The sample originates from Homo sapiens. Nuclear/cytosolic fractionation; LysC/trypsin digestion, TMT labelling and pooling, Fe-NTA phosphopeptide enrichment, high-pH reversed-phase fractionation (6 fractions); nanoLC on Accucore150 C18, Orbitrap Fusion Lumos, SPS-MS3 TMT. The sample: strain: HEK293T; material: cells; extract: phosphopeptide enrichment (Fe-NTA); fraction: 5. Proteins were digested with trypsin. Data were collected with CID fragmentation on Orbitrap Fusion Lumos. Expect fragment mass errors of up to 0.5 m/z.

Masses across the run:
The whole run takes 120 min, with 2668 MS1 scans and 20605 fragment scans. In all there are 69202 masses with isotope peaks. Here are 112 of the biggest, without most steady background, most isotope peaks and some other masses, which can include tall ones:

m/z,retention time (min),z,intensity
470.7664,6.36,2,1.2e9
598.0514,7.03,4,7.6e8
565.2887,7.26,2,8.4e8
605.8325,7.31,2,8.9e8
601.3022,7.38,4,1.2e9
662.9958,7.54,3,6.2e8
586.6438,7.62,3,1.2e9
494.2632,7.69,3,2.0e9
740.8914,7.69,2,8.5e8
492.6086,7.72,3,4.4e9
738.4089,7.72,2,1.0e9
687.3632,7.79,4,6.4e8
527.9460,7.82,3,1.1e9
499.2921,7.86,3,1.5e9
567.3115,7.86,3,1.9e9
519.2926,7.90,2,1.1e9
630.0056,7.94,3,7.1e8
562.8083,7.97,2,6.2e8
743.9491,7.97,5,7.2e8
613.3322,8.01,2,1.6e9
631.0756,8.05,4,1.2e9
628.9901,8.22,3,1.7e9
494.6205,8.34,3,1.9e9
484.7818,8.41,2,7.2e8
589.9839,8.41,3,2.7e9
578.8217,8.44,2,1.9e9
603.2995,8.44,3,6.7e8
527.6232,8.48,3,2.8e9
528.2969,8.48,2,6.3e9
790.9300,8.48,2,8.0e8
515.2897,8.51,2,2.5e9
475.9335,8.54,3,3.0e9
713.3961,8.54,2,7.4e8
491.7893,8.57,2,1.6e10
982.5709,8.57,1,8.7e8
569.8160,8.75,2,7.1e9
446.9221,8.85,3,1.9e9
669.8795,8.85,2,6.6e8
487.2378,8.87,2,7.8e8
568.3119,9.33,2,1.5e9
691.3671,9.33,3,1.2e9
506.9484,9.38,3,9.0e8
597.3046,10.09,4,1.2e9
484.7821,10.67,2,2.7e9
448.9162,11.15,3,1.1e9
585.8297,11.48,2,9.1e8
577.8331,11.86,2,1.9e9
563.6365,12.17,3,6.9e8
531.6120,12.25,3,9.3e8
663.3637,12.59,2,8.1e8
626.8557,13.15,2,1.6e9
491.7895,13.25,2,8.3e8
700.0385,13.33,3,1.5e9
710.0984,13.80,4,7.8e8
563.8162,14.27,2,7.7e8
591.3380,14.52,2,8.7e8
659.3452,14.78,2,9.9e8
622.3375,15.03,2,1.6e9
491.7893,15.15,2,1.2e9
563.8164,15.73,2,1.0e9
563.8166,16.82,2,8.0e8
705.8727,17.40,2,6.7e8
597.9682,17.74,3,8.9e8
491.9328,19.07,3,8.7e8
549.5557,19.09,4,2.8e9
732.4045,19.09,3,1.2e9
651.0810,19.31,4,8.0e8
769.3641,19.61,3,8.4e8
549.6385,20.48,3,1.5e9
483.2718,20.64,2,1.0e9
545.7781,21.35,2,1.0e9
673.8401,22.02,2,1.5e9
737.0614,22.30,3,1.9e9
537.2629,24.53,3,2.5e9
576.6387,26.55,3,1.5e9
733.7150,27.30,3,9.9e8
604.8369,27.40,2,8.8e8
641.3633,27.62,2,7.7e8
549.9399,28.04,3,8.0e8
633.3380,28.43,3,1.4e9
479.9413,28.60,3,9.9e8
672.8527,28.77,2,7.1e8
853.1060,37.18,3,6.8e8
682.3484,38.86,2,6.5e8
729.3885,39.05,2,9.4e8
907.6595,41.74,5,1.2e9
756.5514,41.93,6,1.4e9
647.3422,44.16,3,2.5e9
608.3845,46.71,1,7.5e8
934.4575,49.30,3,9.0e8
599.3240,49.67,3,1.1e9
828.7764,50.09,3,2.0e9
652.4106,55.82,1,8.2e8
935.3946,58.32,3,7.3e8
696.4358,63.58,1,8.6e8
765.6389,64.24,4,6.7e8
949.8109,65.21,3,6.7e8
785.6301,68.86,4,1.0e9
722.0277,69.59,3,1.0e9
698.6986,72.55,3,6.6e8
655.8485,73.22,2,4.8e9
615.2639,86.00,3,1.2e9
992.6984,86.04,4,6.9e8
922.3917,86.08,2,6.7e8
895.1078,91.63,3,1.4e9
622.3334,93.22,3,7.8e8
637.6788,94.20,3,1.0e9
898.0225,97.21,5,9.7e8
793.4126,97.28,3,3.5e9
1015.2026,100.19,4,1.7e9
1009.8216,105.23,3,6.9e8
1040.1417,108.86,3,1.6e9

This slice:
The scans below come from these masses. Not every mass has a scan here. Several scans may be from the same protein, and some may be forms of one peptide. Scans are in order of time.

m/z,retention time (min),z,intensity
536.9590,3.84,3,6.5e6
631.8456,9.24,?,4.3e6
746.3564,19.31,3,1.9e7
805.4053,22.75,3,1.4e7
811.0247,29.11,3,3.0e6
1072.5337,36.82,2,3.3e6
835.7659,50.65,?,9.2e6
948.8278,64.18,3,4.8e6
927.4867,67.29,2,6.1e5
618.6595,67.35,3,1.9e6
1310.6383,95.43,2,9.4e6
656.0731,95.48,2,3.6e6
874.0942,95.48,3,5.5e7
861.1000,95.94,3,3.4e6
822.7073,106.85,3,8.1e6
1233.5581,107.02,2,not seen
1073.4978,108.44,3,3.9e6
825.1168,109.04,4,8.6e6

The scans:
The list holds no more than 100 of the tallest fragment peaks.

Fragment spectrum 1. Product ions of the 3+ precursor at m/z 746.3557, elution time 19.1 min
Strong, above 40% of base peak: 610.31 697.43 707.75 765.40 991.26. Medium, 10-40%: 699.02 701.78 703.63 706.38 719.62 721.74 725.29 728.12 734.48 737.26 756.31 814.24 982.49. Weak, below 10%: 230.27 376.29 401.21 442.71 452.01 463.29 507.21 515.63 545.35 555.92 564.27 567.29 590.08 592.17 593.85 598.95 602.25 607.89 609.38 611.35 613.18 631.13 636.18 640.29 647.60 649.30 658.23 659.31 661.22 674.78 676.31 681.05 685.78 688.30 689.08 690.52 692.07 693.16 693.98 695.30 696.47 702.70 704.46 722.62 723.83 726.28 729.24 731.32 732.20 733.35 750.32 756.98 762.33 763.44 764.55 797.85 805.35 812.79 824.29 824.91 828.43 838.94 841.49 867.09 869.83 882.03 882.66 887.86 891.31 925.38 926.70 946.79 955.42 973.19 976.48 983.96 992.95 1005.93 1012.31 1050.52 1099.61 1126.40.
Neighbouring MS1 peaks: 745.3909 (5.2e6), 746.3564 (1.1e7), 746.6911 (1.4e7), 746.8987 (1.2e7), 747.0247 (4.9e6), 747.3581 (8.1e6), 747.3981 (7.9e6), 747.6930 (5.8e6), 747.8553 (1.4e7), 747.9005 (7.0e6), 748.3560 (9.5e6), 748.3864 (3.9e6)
What each peak is:
m/z 765.40: b14-H3PO4++
m/z 697.43: y10-H2O++
m/z 610.31: y3+
m/z 707.75: b12++ or b13-H3PO4++
m/z 982.49: b8+
m/z 725.29: y4+
m/z 814.24: b14++
m/z 706.38: y10++
m/z 463.29: y2+
m/z 376.29: y1+
m/z 824.29: y5+
m/z 658.23: b12-H3PO4++
m/z 726.28: y4+ isotope
m/z 838.94: b15-H3PO4++
m/z 925.38: y6+
m/z 607.89: b11-H3PO4++
m/z 442.71: b8-H3PO4++
m/z 545.35: b4+
m/z 602.25: b5+
m/z 611.35: y3+ isotope
m/z 401.21: b2+
Call: (tmt)-GNGSGGS(ph)RENSTVDFSK(tmt)
Reliability: 98%
Not ruled out: none close
Source protein: Sodium bicarbonate cotransporter 3 (SLC4A7, Q9Y6M7)

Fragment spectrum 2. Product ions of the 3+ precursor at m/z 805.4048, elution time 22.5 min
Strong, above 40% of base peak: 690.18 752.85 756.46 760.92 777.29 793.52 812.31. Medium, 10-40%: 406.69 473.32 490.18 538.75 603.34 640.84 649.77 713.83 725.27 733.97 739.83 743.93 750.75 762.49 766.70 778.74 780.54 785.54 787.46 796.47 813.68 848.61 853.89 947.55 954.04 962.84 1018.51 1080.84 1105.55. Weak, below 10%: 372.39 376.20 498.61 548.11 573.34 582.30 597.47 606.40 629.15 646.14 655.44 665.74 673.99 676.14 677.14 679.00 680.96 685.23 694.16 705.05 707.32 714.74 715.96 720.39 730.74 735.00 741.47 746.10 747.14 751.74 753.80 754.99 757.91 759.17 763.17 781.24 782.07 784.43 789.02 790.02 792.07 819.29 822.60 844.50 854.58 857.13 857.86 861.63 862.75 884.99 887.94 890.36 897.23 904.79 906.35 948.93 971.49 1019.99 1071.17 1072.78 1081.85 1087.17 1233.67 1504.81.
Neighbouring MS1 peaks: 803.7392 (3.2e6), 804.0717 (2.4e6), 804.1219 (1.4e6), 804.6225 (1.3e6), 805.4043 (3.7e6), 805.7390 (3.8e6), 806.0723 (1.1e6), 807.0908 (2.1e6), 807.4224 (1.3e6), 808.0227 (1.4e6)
What each peak is:
m/z 690.18: y4+
m/z 752.85: y13++
m/z 777.29: y5+
m/z 812.31: b5-H3PO4+
m/z 490.18: y2+
m/z 713.83: b12-H3PO4++
m/z 947.55: y7+
m/z 787.46: y14-H3PO4++
m/z 725.27: b4-H2O+ or b11-H2O++
m/z 813.68: b14-H3PO4++
m/z 406.69: b5-H3PO4++
m/z 603.34: y3+
m/z 954.04: b16-H2O++
m/z 853.89: b14-H2O++
m/z 743.93: y13-H2O++
m/z 1105.55: y9+
m/z 649.77: b10-H3PO4++
m/z 1018.51: y8+
m/z 962.84: b16++
m/z 1019.99: b17++
m/z 763.17: b12++
m/z 606.40: b9-H3PO4++
m/z 646.14: b9-H2O++
m/z 685.23: b11-H3PO4++ or y17-H2O+++
m/z 376.20: y1+
m/z 819.29: b13++
m/z 1504.81: y13+
m/z 890.36: y6+
m/z 498.61: b7-H3PO4++
m/z 862.75: b14++
m/z 844.50: y15-H3PO4++
m/z 1233.67: y10+
m/z 906.35: b15++
m/z 629.15: b3+
Call: (tmt)-NRENS(ph)PSSQSAGLSSINK(tmt)
Reliability: 98%
Not ruled out: none close
Source protein: Zinc finger protein 106 (ZNF106, Q9H2Y7)

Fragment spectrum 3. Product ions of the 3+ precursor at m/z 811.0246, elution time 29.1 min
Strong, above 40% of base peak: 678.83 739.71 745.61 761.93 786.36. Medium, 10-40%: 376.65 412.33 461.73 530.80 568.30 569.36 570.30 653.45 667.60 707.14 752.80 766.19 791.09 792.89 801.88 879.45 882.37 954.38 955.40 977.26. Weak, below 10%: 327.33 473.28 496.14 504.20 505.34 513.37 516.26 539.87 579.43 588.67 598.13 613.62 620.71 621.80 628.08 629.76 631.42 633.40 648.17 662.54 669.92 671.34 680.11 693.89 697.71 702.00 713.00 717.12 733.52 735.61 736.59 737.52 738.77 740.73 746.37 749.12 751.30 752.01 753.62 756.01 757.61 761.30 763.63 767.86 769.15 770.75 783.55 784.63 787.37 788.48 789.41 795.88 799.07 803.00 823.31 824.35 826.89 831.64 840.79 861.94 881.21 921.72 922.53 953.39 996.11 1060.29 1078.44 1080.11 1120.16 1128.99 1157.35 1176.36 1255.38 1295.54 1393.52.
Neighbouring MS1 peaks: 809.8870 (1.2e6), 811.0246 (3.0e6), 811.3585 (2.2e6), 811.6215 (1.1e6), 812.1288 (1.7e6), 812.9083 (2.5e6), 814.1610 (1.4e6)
What each peak is:
m/z 678.83: b12-H3PO4++
m/z 461.73: b8++
m/z 412.33: b7++
m/z 570.30: y5+
m/z 977.26: y8+
m/z 530.80: y9-H3PO4++
m/z 879.45: y8-H3PO4+
m/z 376.65: b6++ or y6++
m/z 882.37: b15-H3PO4++
m/z 653.45: b5+ or y6-H3PO4+
m/z 327.33: b5++ or y6-H3PO4++
m/z 751.30: y6+
m/z 539.87: b10-H3PO4++
m/z 1080.11: b19-H3PO4++
m/z 922.53: b8+
m/z 513.37: y4+
m/z 516.26: b4+
Call: (tmt)-ASAGHVAVSS(ph)PT(ph)PET(ph)GPLQR
Reliability: 90%
Not ruled out: (tmt)-ASAGHVAVS(ph)SPT(ph)PET(ph)GPLQR, 5%
Source protein: Condensin-2 complex subunit D3 (NCAPD3, P42695)

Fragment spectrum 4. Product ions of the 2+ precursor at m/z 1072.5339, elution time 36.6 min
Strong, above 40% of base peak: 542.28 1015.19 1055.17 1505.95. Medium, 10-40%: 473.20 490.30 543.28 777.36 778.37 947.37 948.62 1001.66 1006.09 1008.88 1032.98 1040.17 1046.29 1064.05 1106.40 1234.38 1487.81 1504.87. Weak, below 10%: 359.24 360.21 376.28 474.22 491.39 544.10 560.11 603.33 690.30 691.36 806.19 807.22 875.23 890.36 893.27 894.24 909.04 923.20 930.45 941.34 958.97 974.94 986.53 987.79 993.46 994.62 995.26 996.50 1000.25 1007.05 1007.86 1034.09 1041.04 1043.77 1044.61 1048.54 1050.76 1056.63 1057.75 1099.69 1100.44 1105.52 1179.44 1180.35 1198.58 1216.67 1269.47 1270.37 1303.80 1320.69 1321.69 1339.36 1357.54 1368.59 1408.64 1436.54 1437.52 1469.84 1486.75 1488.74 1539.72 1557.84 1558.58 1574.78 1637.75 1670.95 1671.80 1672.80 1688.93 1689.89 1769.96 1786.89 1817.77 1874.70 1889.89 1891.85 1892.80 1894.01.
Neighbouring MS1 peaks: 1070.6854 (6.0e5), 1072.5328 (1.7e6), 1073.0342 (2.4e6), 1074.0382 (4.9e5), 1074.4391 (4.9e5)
Against scan 2, this peptide measures about 270.14 Da lighter. Recurring here: that scan's y2+, y3+, y4+, y5+, y6+, y7+, y9+ and y13+.
What each peak is:
m/z 542.28: b3-H3PO4+
m/z 1504.87: y13+
m/z 947.37: y7+
m/z 543.28: b3-H3PO4+ isotope
m/z 777.36: y5+
m/z 490.30: y2+
m/z 473.20: b2+
m/z 1105.52: y9+
m/z 690.30: y4+
m/z 1671.80: y14+
m/z 376.28: y1+
m/z 941.34: b7-H3PO4+
m/z 603.33: y3+
m/z 691.36: y4+ isotope
m/z 807.22: b5-NH3+
m/z 806.19: b5-H2O+
m/z 474.22: b2+ isotope
m/z 1672.80: y14+ isotope
m/z 1486.75: y13-H2O+
m/z 1437.52: b12-NH3+
m/z 1179.44: b9-H2O+
m/z 890.36: y6+
m/z 1320.69: y11+
m/z 894.24: b6-NH3+
m/z 1269.47: b11-H3PO4+
m/z 1216.67: y10-NH3+
m/z 893.27: b6-H2O+
m/z 491.39: y2+ isotope
m/z 930.45: y7-NH3+
m/z 1436.54: b12-H2O+
Call: (tmt)-ENS(ph)PSSQSAGLSSINK(tmt)
Reliability: 65%
Not ruled out: (tmt)-ENSPS(ph)SQSAGLSSINK(tmt), 30%
Source protein: Zinc finger protein 106 (ZNF106, Q9H2Y7)

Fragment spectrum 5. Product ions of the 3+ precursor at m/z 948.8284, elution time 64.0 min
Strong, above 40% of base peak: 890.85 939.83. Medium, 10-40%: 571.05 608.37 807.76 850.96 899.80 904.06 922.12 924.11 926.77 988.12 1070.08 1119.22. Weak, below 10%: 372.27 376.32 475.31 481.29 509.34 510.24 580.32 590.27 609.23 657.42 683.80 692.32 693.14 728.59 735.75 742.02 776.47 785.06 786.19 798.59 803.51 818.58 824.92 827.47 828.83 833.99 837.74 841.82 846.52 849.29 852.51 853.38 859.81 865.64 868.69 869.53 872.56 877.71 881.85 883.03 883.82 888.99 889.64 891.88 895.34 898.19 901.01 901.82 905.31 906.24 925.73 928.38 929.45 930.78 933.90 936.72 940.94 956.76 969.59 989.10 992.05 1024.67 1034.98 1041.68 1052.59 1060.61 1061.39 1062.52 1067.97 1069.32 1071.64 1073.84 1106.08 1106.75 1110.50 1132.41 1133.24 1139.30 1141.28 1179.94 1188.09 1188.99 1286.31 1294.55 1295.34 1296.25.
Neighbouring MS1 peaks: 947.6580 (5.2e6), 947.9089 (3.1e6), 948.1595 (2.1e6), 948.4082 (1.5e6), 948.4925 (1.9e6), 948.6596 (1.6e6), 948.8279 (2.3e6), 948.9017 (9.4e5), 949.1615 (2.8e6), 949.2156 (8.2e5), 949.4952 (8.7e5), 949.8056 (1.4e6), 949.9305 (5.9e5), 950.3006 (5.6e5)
What each peak is:
m/z 890.85: b20+++
m/z 939.83: y14-H2O++ or y14-NH3++
m/z 899.80: y14-H3PO4++
m/z 1070.08: y16++
m/z 608.37: b4+
m/z 571.05: y8++ or y13-H2O+++
m/z 807.76: y12++
m/z 509.34: b3+
m/z 803.51: b13-H3PO4++
m/z 609.23: b4+ isotope
m/z 728.59: y4+
m/z 1041.68: y7+
m/z 510.24: b3+ isotope
m/z 372.27: b2+
m/z 481.29: a3+
Call: (tmt)-AAHVPENS(ph)DTEQDVLTVK(tmt)PVR picked at isotope +1
Reliability: 55%
Not ruled out: (tmt)-AAHVPENSDT(ph)EQDVLTVK(tmt)PVR picked at isotope +1, 40%
Source protein: Zinc finger protein 106 (ZNF106, Q9H2Y7)

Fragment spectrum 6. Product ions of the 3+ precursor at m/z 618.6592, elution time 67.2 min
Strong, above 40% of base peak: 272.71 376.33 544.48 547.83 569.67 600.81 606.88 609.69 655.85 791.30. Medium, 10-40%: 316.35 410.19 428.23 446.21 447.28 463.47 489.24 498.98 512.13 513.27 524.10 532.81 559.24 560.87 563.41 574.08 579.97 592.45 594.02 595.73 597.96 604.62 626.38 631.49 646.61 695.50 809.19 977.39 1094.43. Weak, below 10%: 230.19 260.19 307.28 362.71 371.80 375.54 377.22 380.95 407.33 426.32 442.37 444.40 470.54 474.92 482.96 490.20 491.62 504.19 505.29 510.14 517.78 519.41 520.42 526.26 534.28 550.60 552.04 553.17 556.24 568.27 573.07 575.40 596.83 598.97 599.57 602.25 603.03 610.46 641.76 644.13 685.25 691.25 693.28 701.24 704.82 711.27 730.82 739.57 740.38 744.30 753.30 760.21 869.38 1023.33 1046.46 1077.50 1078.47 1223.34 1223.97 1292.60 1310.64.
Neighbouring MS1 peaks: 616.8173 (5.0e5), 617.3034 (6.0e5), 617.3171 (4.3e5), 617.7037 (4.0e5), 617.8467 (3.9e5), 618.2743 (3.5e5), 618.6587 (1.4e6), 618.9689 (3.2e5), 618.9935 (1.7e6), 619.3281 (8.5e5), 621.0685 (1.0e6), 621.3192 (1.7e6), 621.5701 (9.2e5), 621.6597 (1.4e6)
What each peak is:
m/z 544.48: y3+
m/z 655.85: b10++
m/z 606.88: b10-H3PO4++
m/z 547.83: b8++
m/z 376.33: y1+
m/z 272.71: y3++
m/z 563.41: b9-H3PO4++
m/z 631.49: y4+
m/z 316.35: y4++
m/z 447.28: y2+
m/z 513.27: b3+
m/z 463.47: b7-H3PO4++
m/z 626.38: b4+
m/z 498.98: b8-H3PO4++
m/z 512.13: b7++
m/z 1094.43: b8+
m/z 695.50: b11-H2O++
m/z 1310.64: b10+
m/z 442.37: b2+
m/z 730.82: b12-H2O++
m/z 1292.60: b10-H2O+
m/z 377.22: y1+ isotope
Call: (tmt)-VIAIDS(ph)DAESPAK(tmt)
Reliability: 99%
Not ruled out: none close
Source protein: Retinoblastoma-like protein 1 (RBL1, P28749)

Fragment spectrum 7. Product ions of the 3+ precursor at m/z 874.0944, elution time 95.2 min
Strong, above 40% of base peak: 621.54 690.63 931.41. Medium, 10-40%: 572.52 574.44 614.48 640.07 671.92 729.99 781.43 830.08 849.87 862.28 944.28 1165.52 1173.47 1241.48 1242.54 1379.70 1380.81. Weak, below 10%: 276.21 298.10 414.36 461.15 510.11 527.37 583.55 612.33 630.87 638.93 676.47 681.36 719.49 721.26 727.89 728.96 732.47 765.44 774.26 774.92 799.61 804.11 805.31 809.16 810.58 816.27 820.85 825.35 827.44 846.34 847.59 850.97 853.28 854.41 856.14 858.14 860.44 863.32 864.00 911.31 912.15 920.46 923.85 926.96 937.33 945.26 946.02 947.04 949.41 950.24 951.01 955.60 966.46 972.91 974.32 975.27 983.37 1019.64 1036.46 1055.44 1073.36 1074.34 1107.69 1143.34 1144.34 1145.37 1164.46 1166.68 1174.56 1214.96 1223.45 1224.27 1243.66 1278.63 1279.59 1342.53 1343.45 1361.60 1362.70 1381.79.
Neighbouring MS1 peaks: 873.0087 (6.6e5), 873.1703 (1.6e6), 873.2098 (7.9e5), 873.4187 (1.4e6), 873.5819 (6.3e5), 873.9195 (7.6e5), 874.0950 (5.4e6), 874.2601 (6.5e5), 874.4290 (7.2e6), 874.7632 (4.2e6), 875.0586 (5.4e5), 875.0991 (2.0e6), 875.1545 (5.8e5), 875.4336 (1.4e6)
What each peak is:
m/z 931.41: b7-H2O+
m/z 690.63: b11++
m/z 621.54: y10++
m/z 1379.70: b11+
m/z 1241.48: y10+
m/z 640.07: b10++
m/z 1242.54: y10+ isotope
m/z 1380.81: b11+ isotope
m/z 671.92: y11++
m/z 781.43: y6+
m/z 1165.52: b9+
m/z 572.52: y10-H3PO4++ or y9++
m/z 944.28: y7+
m/z 614.48: y5+
m/z 1173.47: b19++
m/z 830.08: b14-H2O++
m/z 729.99: b12-H2O++
m/z 1166.68: b9+ isotope
m/z 1144.34: y9+
m/z 1278.63: b10+
m/z 1279.59: b10+ isotope
m/z 949.41: b7+
m/z 1343.45: y11+ isotope
m/z 1342.53: y11+
m/z 1073.36: y8+
m/z 527.37: b3+
m/z 945.26: y7+ isotope
m/z 1145.37: y9+ isotope
m/z 1036.46: b8+
m/z 846.34: y7-H3PO4+
m/z 1074.34: y8+ isotope
m/z 276.21: y2+
m/z 950.24: b7+ isotope
Call: (tmt)-AILGSYDSELTPAEYS(ph)PQLTR
Reliability: 98%
Not ruled out: none close
Source protein: Mitotic spindle assembly checkpoint protein MAD1 (MAD1L1, Q9Y6D9)

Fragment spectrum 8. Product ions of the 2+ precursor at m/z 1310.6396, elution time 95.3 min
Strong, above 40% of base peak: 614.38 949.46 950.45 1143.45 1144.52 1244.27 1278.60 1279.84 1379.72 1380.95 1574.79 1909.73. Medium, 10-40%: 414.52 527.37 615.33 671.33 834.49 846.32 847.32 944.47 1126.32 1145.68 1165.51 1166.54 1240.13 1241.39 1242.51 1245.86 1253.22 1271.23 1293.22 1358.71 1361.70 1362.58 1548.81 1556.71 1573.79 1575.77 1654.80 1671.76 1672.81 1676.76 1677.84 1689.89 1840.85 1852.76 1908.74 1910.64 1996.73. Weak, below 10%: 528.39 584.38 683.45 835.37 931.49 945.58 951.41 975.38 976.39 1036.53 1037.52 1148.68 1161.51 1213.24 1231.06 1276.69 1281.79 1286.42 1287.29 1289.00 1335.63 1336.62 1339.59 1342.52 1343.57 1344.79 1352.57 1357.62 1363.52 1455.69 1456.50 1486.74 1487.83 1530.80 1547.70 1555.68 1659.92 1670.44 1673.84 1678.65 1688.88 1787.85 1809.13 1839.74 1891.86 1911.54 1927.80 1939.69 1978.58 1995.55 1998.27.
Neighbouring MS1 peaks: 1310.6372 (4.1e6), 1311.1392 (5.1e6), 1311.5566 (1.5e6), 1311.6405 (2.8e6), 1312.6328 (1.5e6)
Same neutral mass as scan 7, at another charge and at about the same time. The peaks in common include that scan's b9+, b10+, b11+, y5+, y7+, y9+, y10+ and y11+.
What each peak is:
m/z 949.46: b7+
m/z 1144.52: y9+
m/z 1143.45: y10-H3PO4+
m/z 1379.72: b11+
m/z 614.38: y5+
m/z 950.45: b7+ isotope
m/z 1278.60: b10+
m/z 1165.51: b9+
m/z 1241.39: y10+
m/z 1573.79: y14-H3PO4+
m/z 1166.54: b9+ isotope
m/z 846.32: y7-H3PO4+
m/z 1361.70: b11-H2O+
m/z 615.33: y5+ isotope
m/z 1908.74: b16-H3PO4+
m/z 527.37: b3+
m/z 1671.76: y14+
m/z 1145.68: y9+ isotope
m/z 1676.76: b14+
m/z 1654.80: y14-NH3+
m/z 1126.32: y9-H2O+
m/z 671.33: b5+
m/z 834.49: b6+
m/z 944.47: y7+
m/z 1357.62: y12-H3PO4+
m/z 584.38: b4+
m/z 1036.53: b8+
m/z 528.39: b3+ isotope
m/z 1547.70: b13+
m/z 683.45: y6-H3PO4+
m/z 1037.52: b8+ isotope
m/z 1456.50: y12+ isotope
m/z 1455.69: y12+
m/z 835.37: b6+ isotope
m/z 1839.74: b15+
m/z 931.49: b7-H2O+
m/z 1486.74: y13-H3PO4+
m/z 1342.52: y11+
m/z 945.58: y7+ isotope
m/z 1688.88: y15-H3PO4+
Call: (tmt)-AILGSYDSELTPAEYS(ph)PQLTR
Reliability: 98%
Not ruled out: none close
Source protein: Mitotic spindle assembly checkpoint protein MAD1 (MAD1L1, Q9Y6D9)

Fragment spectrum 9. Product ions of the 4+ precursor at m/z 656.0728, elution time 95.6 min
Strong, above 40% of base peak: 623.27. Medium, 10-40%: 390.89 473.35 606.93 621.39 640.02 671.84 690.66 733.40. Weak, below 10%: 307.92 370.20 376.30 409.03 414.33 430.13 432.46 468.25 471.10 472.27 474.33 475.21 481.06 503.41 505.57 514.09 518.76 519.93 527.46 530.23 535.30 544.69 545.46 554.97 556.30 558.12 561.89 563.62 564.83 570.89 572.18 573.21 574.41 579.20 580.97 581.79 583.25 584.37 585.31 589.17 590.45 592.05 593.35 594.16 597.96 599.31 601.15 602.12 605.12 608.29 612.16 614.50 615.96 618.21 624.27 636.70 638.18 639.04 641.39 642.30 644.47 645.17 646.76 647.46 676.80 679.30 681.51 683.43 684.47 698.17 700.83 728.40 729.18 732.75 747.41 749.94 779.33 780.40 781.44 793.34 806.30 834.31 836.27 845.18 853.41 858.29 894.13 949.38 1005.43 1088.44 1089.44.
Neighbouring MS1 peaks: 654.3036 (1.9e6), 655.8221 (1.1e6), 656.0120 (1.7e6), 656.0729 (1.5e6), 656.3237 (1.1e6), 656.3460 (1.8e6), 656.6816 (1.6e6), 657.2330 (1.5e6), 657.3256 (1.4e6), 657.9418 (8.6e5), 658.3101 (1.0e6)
What each peak is:
m/z 623.27: y11-H3PO4++
m/z 671.84: y11++
m/z 621.39: y10++
m/z 640.02: b10++
m/z 690.66: b11++
m/z 728.40: y12++
m/z 527.46: b3+
m/z 683.43: y6-H3PO4+
m/z 949.38: b7+
Call: (tmt)-AILGSYDSELTPAEYS(ph)PQLTR picked at isotope +1
Reliability: 95%
Not ruled out: none close
Source protein: Mitotic spindle assembly checkpoint protein MAD1 (MAD1L1, Q9Y6D9)

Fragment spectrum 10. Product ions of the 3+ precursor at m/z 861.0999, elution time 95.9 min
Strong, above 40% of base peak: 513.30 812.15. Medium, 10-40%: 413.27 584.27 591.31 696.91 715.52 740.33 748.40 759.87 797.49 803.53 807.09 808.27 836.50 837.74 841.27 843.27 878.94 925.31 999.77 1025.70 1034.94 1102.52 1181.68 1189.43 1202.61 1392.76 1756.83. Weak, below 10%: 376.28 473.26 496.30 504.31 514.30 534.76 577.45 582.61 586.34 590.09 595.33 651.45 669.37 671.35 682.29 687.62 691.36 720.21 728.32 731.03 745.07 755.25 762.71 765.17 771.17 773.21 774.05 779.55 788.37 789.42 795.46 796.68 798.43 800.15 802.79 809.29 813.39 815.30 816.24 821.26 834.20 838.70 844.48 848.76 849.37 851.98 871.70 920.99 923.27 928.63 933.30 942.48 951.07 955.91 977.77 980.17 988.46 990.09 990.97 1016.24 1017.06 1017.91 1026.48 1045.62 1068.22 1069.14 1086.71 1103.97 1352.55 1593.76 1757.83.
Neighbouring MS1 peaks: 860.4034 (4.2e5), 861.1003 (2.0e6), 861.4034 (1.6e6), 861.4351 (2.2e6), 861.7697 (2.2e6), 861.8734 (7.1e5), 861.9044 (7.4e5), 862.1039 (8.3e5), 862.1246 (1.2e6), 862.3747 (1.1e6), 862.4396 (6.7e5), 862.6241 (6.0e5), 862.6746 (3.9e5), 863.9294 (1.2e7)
What each peak is:
m/z 513.30: y4+
m/z 591.31: b9-H3PO4++
m/z 797.49: b13++
m/z 696.91: b10++
m/z 1756.83: b14+
m/z 715.52: b4+
m/z 413.27: y8++
m/z 748.40: b13-H3PO4++
m/z 1034.94: b18++ or b19-H3PO4++
m/z 878.94: b14++ or b15-H3PO4++
m/z 1392.76: b10+
m/z 584.27: y5+
m/z 759.87: b12-H2O++
m/z 999.77: b17++ or b7+
m/z 1181.68: b9-H3PO4+
m/z 740.33: b11++
m/z 1189.43: y12+
m/z 1102.52: y11+
m/z 1045.62: y10+
m/z 955.91: b16++
m/z 595.33: y12++
m/z 473.26: b2+
m/z 691.36: b11-H3PO4++
m/z 671.35: y6+
m/z 988.46: y9+
m/z 1757.83: b14+ isotope
m/z 728.32: y7+
m/z 942.48: b6+
m/z 496.30: y4-NH3+
m/z 1593.76: b13+
m/z 514.30: y4+ isotope
m/z 586.34: b3+
Call: (tmt)-ENLELNGS(ph)ILSGGYPGSAPLQR
Reliability: 99%
Not ruled out: none close
Source protein: Protein regulator of cytokinesis 1 (PRC1, O43663)

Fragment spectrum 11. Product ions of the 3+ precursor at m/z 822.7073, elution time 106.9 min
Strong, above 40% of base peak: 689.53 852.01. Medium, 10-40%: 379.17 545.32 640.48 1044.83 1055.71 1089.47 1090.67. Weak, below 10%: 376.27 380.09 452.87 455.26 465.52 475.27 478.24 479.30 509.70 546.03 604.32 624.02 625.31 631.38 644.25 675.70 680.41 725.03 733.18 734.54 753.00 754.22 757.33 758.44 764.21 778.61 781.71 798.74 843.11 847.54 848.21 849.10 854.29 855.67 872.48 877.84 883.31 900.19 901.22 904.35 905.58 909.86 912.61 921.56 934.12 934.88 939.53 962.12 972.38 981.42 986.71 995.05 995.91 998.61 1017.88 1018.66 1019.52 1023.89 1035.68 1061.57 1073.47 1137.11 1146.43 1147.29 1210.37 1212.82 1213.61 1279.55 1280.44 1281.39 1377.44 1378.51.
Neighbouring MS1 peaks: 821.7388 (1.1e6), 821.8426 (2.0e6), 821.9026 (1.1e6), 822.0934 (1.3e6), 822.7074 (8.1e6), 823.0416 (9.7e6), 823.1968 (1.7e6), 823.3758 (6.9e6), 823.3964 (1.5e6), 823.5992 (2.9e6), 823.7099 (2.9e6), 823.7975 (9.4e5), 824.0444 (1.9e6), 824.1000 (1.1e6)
What each peak is:
m/z 689.53: y11++
m/z 1089.47: b8+
m/z 1044.83: b16++
m/z 545.32: b8++
m/z 640.48: y11-H3PO4++ or y10++
m/z 379.17: y3+
m/z 995.05: b15++
m/z 757.33: b5+
m/z 725.03: y12++
m/z 904.35: b6+
m/z 1061.57: a8+
m/z 1279.55: y11-H3PO4+
m/z 625.31: y5+
m/z 1146.43: b18++
m/z 1377.44: y11+
m/z 478.24: y4+
m/z 1378.51: y11+ isotope
m/z 921.56: b14++
m/z 644.25: b4+
m/z 380.09: y3+ isotope
m/z 758.44: b5+ isotope
m/z 479.30: y4+ isotope
Call: (tmt)-EVADIFNAPS(ph)DDEEFVGFR
Reliability: 99%
Not ruled out: none close
Source protein: Cell division cycle-associated 7-like protein (CDCA7L, Q96GN5)

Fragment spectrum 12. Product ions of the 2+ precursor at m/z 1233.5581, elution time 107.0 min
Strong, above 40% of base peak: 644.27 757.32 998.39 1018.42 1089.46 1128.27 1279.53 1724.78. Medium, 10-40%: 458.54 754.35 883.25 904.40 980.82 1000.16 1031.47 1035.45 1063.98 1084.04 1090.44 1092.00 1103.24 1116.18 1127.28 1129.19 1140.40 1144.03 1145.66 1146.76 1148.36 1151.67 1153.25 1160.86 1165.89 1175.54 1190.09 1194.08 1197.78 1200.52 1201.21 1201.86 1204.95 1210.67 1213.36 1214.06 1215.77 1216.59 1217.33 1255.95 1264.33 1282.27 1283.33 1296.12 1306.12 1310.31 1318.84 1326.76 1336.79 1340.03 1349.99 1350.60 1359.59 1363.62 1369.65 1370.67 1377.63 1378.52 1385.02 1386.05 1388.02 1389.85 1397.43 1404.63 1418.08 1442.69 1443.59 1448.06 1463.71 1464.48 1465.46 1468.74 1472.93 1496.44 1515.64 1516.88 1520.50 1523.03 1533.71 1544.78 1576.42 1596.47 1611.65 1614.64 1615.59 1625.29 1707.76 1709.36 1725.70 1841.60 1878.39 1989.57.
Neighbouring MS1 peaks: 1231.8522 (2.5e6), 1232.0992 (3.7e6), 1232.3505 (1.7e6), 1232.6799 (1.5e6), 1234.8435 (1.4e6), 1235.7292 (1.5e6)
The same neutral mass as scan 11, at another charge and at about the same time. Shared peaks include scan 11's b4+, b5+, b6+, b8+ and y11+.
What each peak is:
m/z 1089.46: b8+
m/z 1279.53: y11-H3PO4+
m/z 644.27: b4+
m/z 998.39: y8+
m/z 1018.42: b7+
m/z 757.32: b5+
m/z 1724.78: y15-H3PO4+
m/z 1611.65: y14-H3PO4+
m/z 1377.63: y11+
m/z 1370.67: b11-H3PO4+
m/z 1350.60: y12-H3PO4+
m/z 883.25: y7+
m/z 1725.70: y15-H3PO4+ isotope
m/z 904.40: b6+
m/z 1465.46: y13-H3PO4+ isotope
m/z 1615.59: b13-H3PO4+ isotope
m/z 754.35: y6+
m/z 1614.64: b13-H3PO4+
m/z 1464.48: y13-H3PO4+
m/z 1090.44: b8+ isotope
m/z 1378.52: y11+ isotope
m/z 1841.60: b14+
Call: (tmt)-EVADIFNAPS(ph)DDEEFVGFR
Reliability: 99%
Not ruled out: none close
Source protein: Cell division cycle-associated 7-like protein (CDCA7L, Q96GN5)

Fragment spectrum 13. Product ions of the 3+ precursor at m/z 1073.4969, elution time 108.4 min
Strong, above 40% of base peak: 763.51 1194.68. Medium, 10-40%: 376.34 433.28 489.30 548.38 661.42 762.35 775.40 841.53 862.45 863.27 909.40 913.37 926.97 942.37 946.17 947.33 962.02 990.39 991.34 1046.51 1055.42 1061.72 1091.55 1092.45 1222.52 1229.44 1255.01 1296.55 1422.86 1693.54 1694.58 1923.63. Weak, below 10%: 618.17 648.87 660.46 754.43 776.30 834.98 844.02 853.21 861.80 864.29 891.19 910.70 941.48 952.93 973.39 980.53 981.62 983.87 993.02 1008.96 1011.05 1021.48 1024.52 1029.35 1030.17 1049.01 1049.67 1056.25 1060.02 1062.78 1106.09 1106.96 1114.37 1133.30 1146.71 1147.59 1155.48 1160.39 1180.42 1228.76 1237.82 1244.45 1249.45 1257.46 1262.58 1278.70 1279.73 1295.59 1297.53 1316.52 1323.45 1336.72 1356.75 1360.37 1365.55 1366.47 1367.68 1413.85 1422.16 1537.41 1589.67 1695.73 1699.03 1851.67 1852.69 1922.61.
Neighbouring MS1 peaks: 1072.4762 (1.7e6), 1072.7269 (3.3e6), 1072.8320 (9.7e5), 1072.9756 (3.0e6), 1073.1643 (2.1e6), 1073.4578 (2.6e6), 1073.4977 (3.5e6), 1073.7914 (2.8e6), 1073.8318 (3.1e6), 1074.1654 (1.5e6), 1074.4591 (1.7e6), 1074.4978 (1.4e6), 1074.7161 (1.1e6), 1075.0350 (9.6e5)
What each peak is:
m/z 1194.68: y20-H3PO4++
m/z 990.39: b15++
m/z 1222.52: y9-NH3+ or b19++
m/z 1092.45: y8+
m/z 863.27: y6+
m/z 1296.55: y10+
m/z 376.34: y1+
m/z 548.38: y3+
m/z 913.37: b14-H3PO4++
m/z 433.28: y2+
m/z 661.42: y4+
m/z 941.48: b15-H3PO4++
m/z 1851.67: b13+
m/z 844.02: b12-H2O++
m/z 952.93: b14-H2O++
m/z 1852.69: b13+ isotope
m/z 1922.61: b14+
m/z 1114.37: b17++
m/z 864.29: y6+ isotope
m/z 1029.35: y17-H3PO4++
m/z 648.87: y10++
m/z 1589.67: b11+
m/z 1297.53: y10+ isotope
m/z 1422.16: b23++
m/z 973.39: y7-H2O+
Call: (tmt)-IFIEDTDSET(ph)EDFAGFTQSDLN(deam)GK(tmt)
Reliability: 65%
Not ruled out: (tmt)-IFIEDTDSET(ph)EDFAGFTQ(deam)SDLNGK(tmt), 15%
Source protein: Cell division cycle-associated 7-like protein (CDCA7L, Q96GN5)

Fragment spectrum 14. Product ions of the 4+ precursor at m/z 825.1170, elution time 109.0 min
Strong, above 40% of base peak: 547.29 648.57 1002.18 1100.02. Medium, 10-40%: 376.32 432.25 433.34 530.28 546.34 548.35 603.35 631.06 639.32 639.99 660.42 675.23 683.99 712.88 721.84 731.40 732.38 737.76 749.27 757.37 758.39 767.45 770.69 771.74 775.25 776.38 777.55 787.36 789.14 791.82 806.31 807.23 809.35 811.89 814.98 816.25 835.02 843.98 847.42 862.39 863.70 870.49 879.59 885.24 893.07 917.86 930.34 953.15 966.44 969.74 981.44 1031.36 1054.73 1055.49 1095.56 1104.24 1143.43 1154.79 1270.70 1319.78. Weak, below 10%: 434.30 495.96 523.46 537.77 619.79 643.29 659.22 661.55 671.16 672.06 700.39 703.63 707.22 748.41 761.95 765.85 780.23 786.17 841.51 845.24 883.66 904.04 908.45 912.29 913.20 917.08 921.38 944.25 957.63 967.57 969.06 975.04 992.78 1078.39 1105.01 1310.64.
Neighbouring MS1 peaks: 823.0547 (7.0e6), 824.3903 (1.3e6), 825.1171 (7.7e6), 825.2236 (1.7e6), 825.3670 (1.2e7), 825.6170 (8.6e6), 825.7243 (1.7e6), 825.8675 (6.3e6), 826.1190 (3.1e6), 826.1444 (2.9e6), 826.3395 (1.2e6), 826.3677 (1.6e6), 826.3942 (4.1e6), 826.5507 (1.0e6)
What each peak is:
m/z 648.57: y10++
m/z 1002.18: b14++
m/z 547.29: y3+
m/z 879.59: y14++
m/z 433.34: y2+
m/z 953.15: b14-H3PO4++
m/z 683.99: y11++
m/z 843.98: b12-H3PO4++
m/z 814.98: y13++
m/z 966.44: b13++
m/z 757.37: y12++ or y5-H2O+
m/z 981.44: b15-H3PO4++
m/z 893.07: b12++
m/z 548.35: y3+ isotope
m/z 376.32: y1+
m/z 847.42: b5+
m/z 862.39: y6+
m/z 1143.43: b7+
m/z 660.42: y4+
m/z 1270.70: b20-H3PO4++
m/z 1154.79: b17++
m/z 1104.24: b16++
m/z 1319.78: b20++
m/z 603.35: b3+
m/z 434.30: y2+ isotope
m/z 495.96: y7++
m/z 619.79: y9++
m/z 748.41: y12-H2O++
m/z 661.55: y4+ isotope
Call: (tmt)-IFIEDT(ph)DS(ph)ETEDFAGFTQSDLNGK(tmt)
Reliability: 75%
Not ruled out: (tmt)-IFIEDT(ph)DSET(ph)EDFAGFTQSDLNGK(tmt), 10%; (tmt)-IFIEDTDS(ph)ET(ph)EDFAGFTQSDLNGK(tmt), 10%
Source protein: Cell division cycle-associated 7-like protein (CDCA7L, Q96GN5)

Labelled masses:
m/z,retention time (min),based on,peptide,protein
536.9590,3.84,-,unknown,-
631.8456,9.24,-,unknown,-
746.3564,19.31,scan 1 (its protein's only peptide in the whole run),(tmt)-GNGSGGS(ph)RENSTVDFSK(tmt),SLC4A7 (rests on one peptide)
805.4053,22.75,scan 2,(tmt)-NRENS(ph)PSSQSAGLSSINK(tmt),ZNF106
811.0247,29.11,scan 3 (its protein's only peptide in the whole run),(tmt)-ASAGHVAVSS(ph)PT(ph)PET(ph)GPLQR (site uncertain),NCAPD3 (rests on one peptide)
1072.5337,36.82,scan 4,(tmt)-ENS(ph)PSSQSAGLSSINK(tmt) (site uncertain),ZNF106
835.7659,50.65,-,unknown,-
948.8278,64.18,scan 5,(tmt)-AAHVPENS(ph)DTEQDVLTVK(tmt)PVR picked at isotope +1 (site uncertain),ZNF106
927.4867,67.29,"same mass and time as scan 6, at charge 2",(tmt)-VIAIDS(ph)DAESPAK(tmt),RBL1
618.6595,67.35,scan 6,(tmt)-VIAIDS(ph)DAESPAK(tmt),RBL1
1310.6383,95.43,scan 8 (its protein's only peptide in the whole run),(tmt)-AILGSYDSELTPAEYS(ph)PQLTR,MAD1L1 (rests on one peptide)
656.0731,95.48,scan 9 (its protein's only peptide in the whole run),(tmt)-AILGSYDSELTPAEYS(ph)PQLTR picked at isotope +1,MAD1L1 (rests on one peptide)
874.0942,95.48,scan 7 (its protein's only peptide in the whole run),(tmt)-AILGSYDSELTPAEYS(ph)PQLTR,MAD1L1 (rests on one peptide)
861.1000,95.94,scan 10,(tmt)-ENLELNGS(ph)ILSGGYPGSAPLQR,PRC1
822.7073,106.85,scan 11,(tmt)-EVADIFNAPS(ph)DDEEFVGFR,CDCA7L
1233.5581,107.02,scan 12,(tmt)-EVADIFNAPS(ph)DDEEFVGFR,CDCA7L
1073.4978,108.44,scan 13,(tmt)-IFIEDTDSET(ph)EDFAGFTQSDLN(deam)GK(tmt) (uncertain),CDCA7L
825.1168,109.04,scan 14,(tmt)-IFIEDT(ph)DS(ph)ETEDFAGFTQSDLNGK(tmt) (site uncertain),CDCA7L

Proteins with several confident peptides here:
- Scans 2, 4 and 5: 3 peptides of Zinc finger protein 106 (ZNF106, Q9H2Y7). These scans cover residues 1275-1292 and 1363-1383 of its 1883 residues.
- Scans 11, 12, 13 and 14: 2 peptides of Cell division cycle-associated 7-like protein (CDCA7L, Q96GN5). These scans cover residues 12-30 and 72-95 of its 454 residues.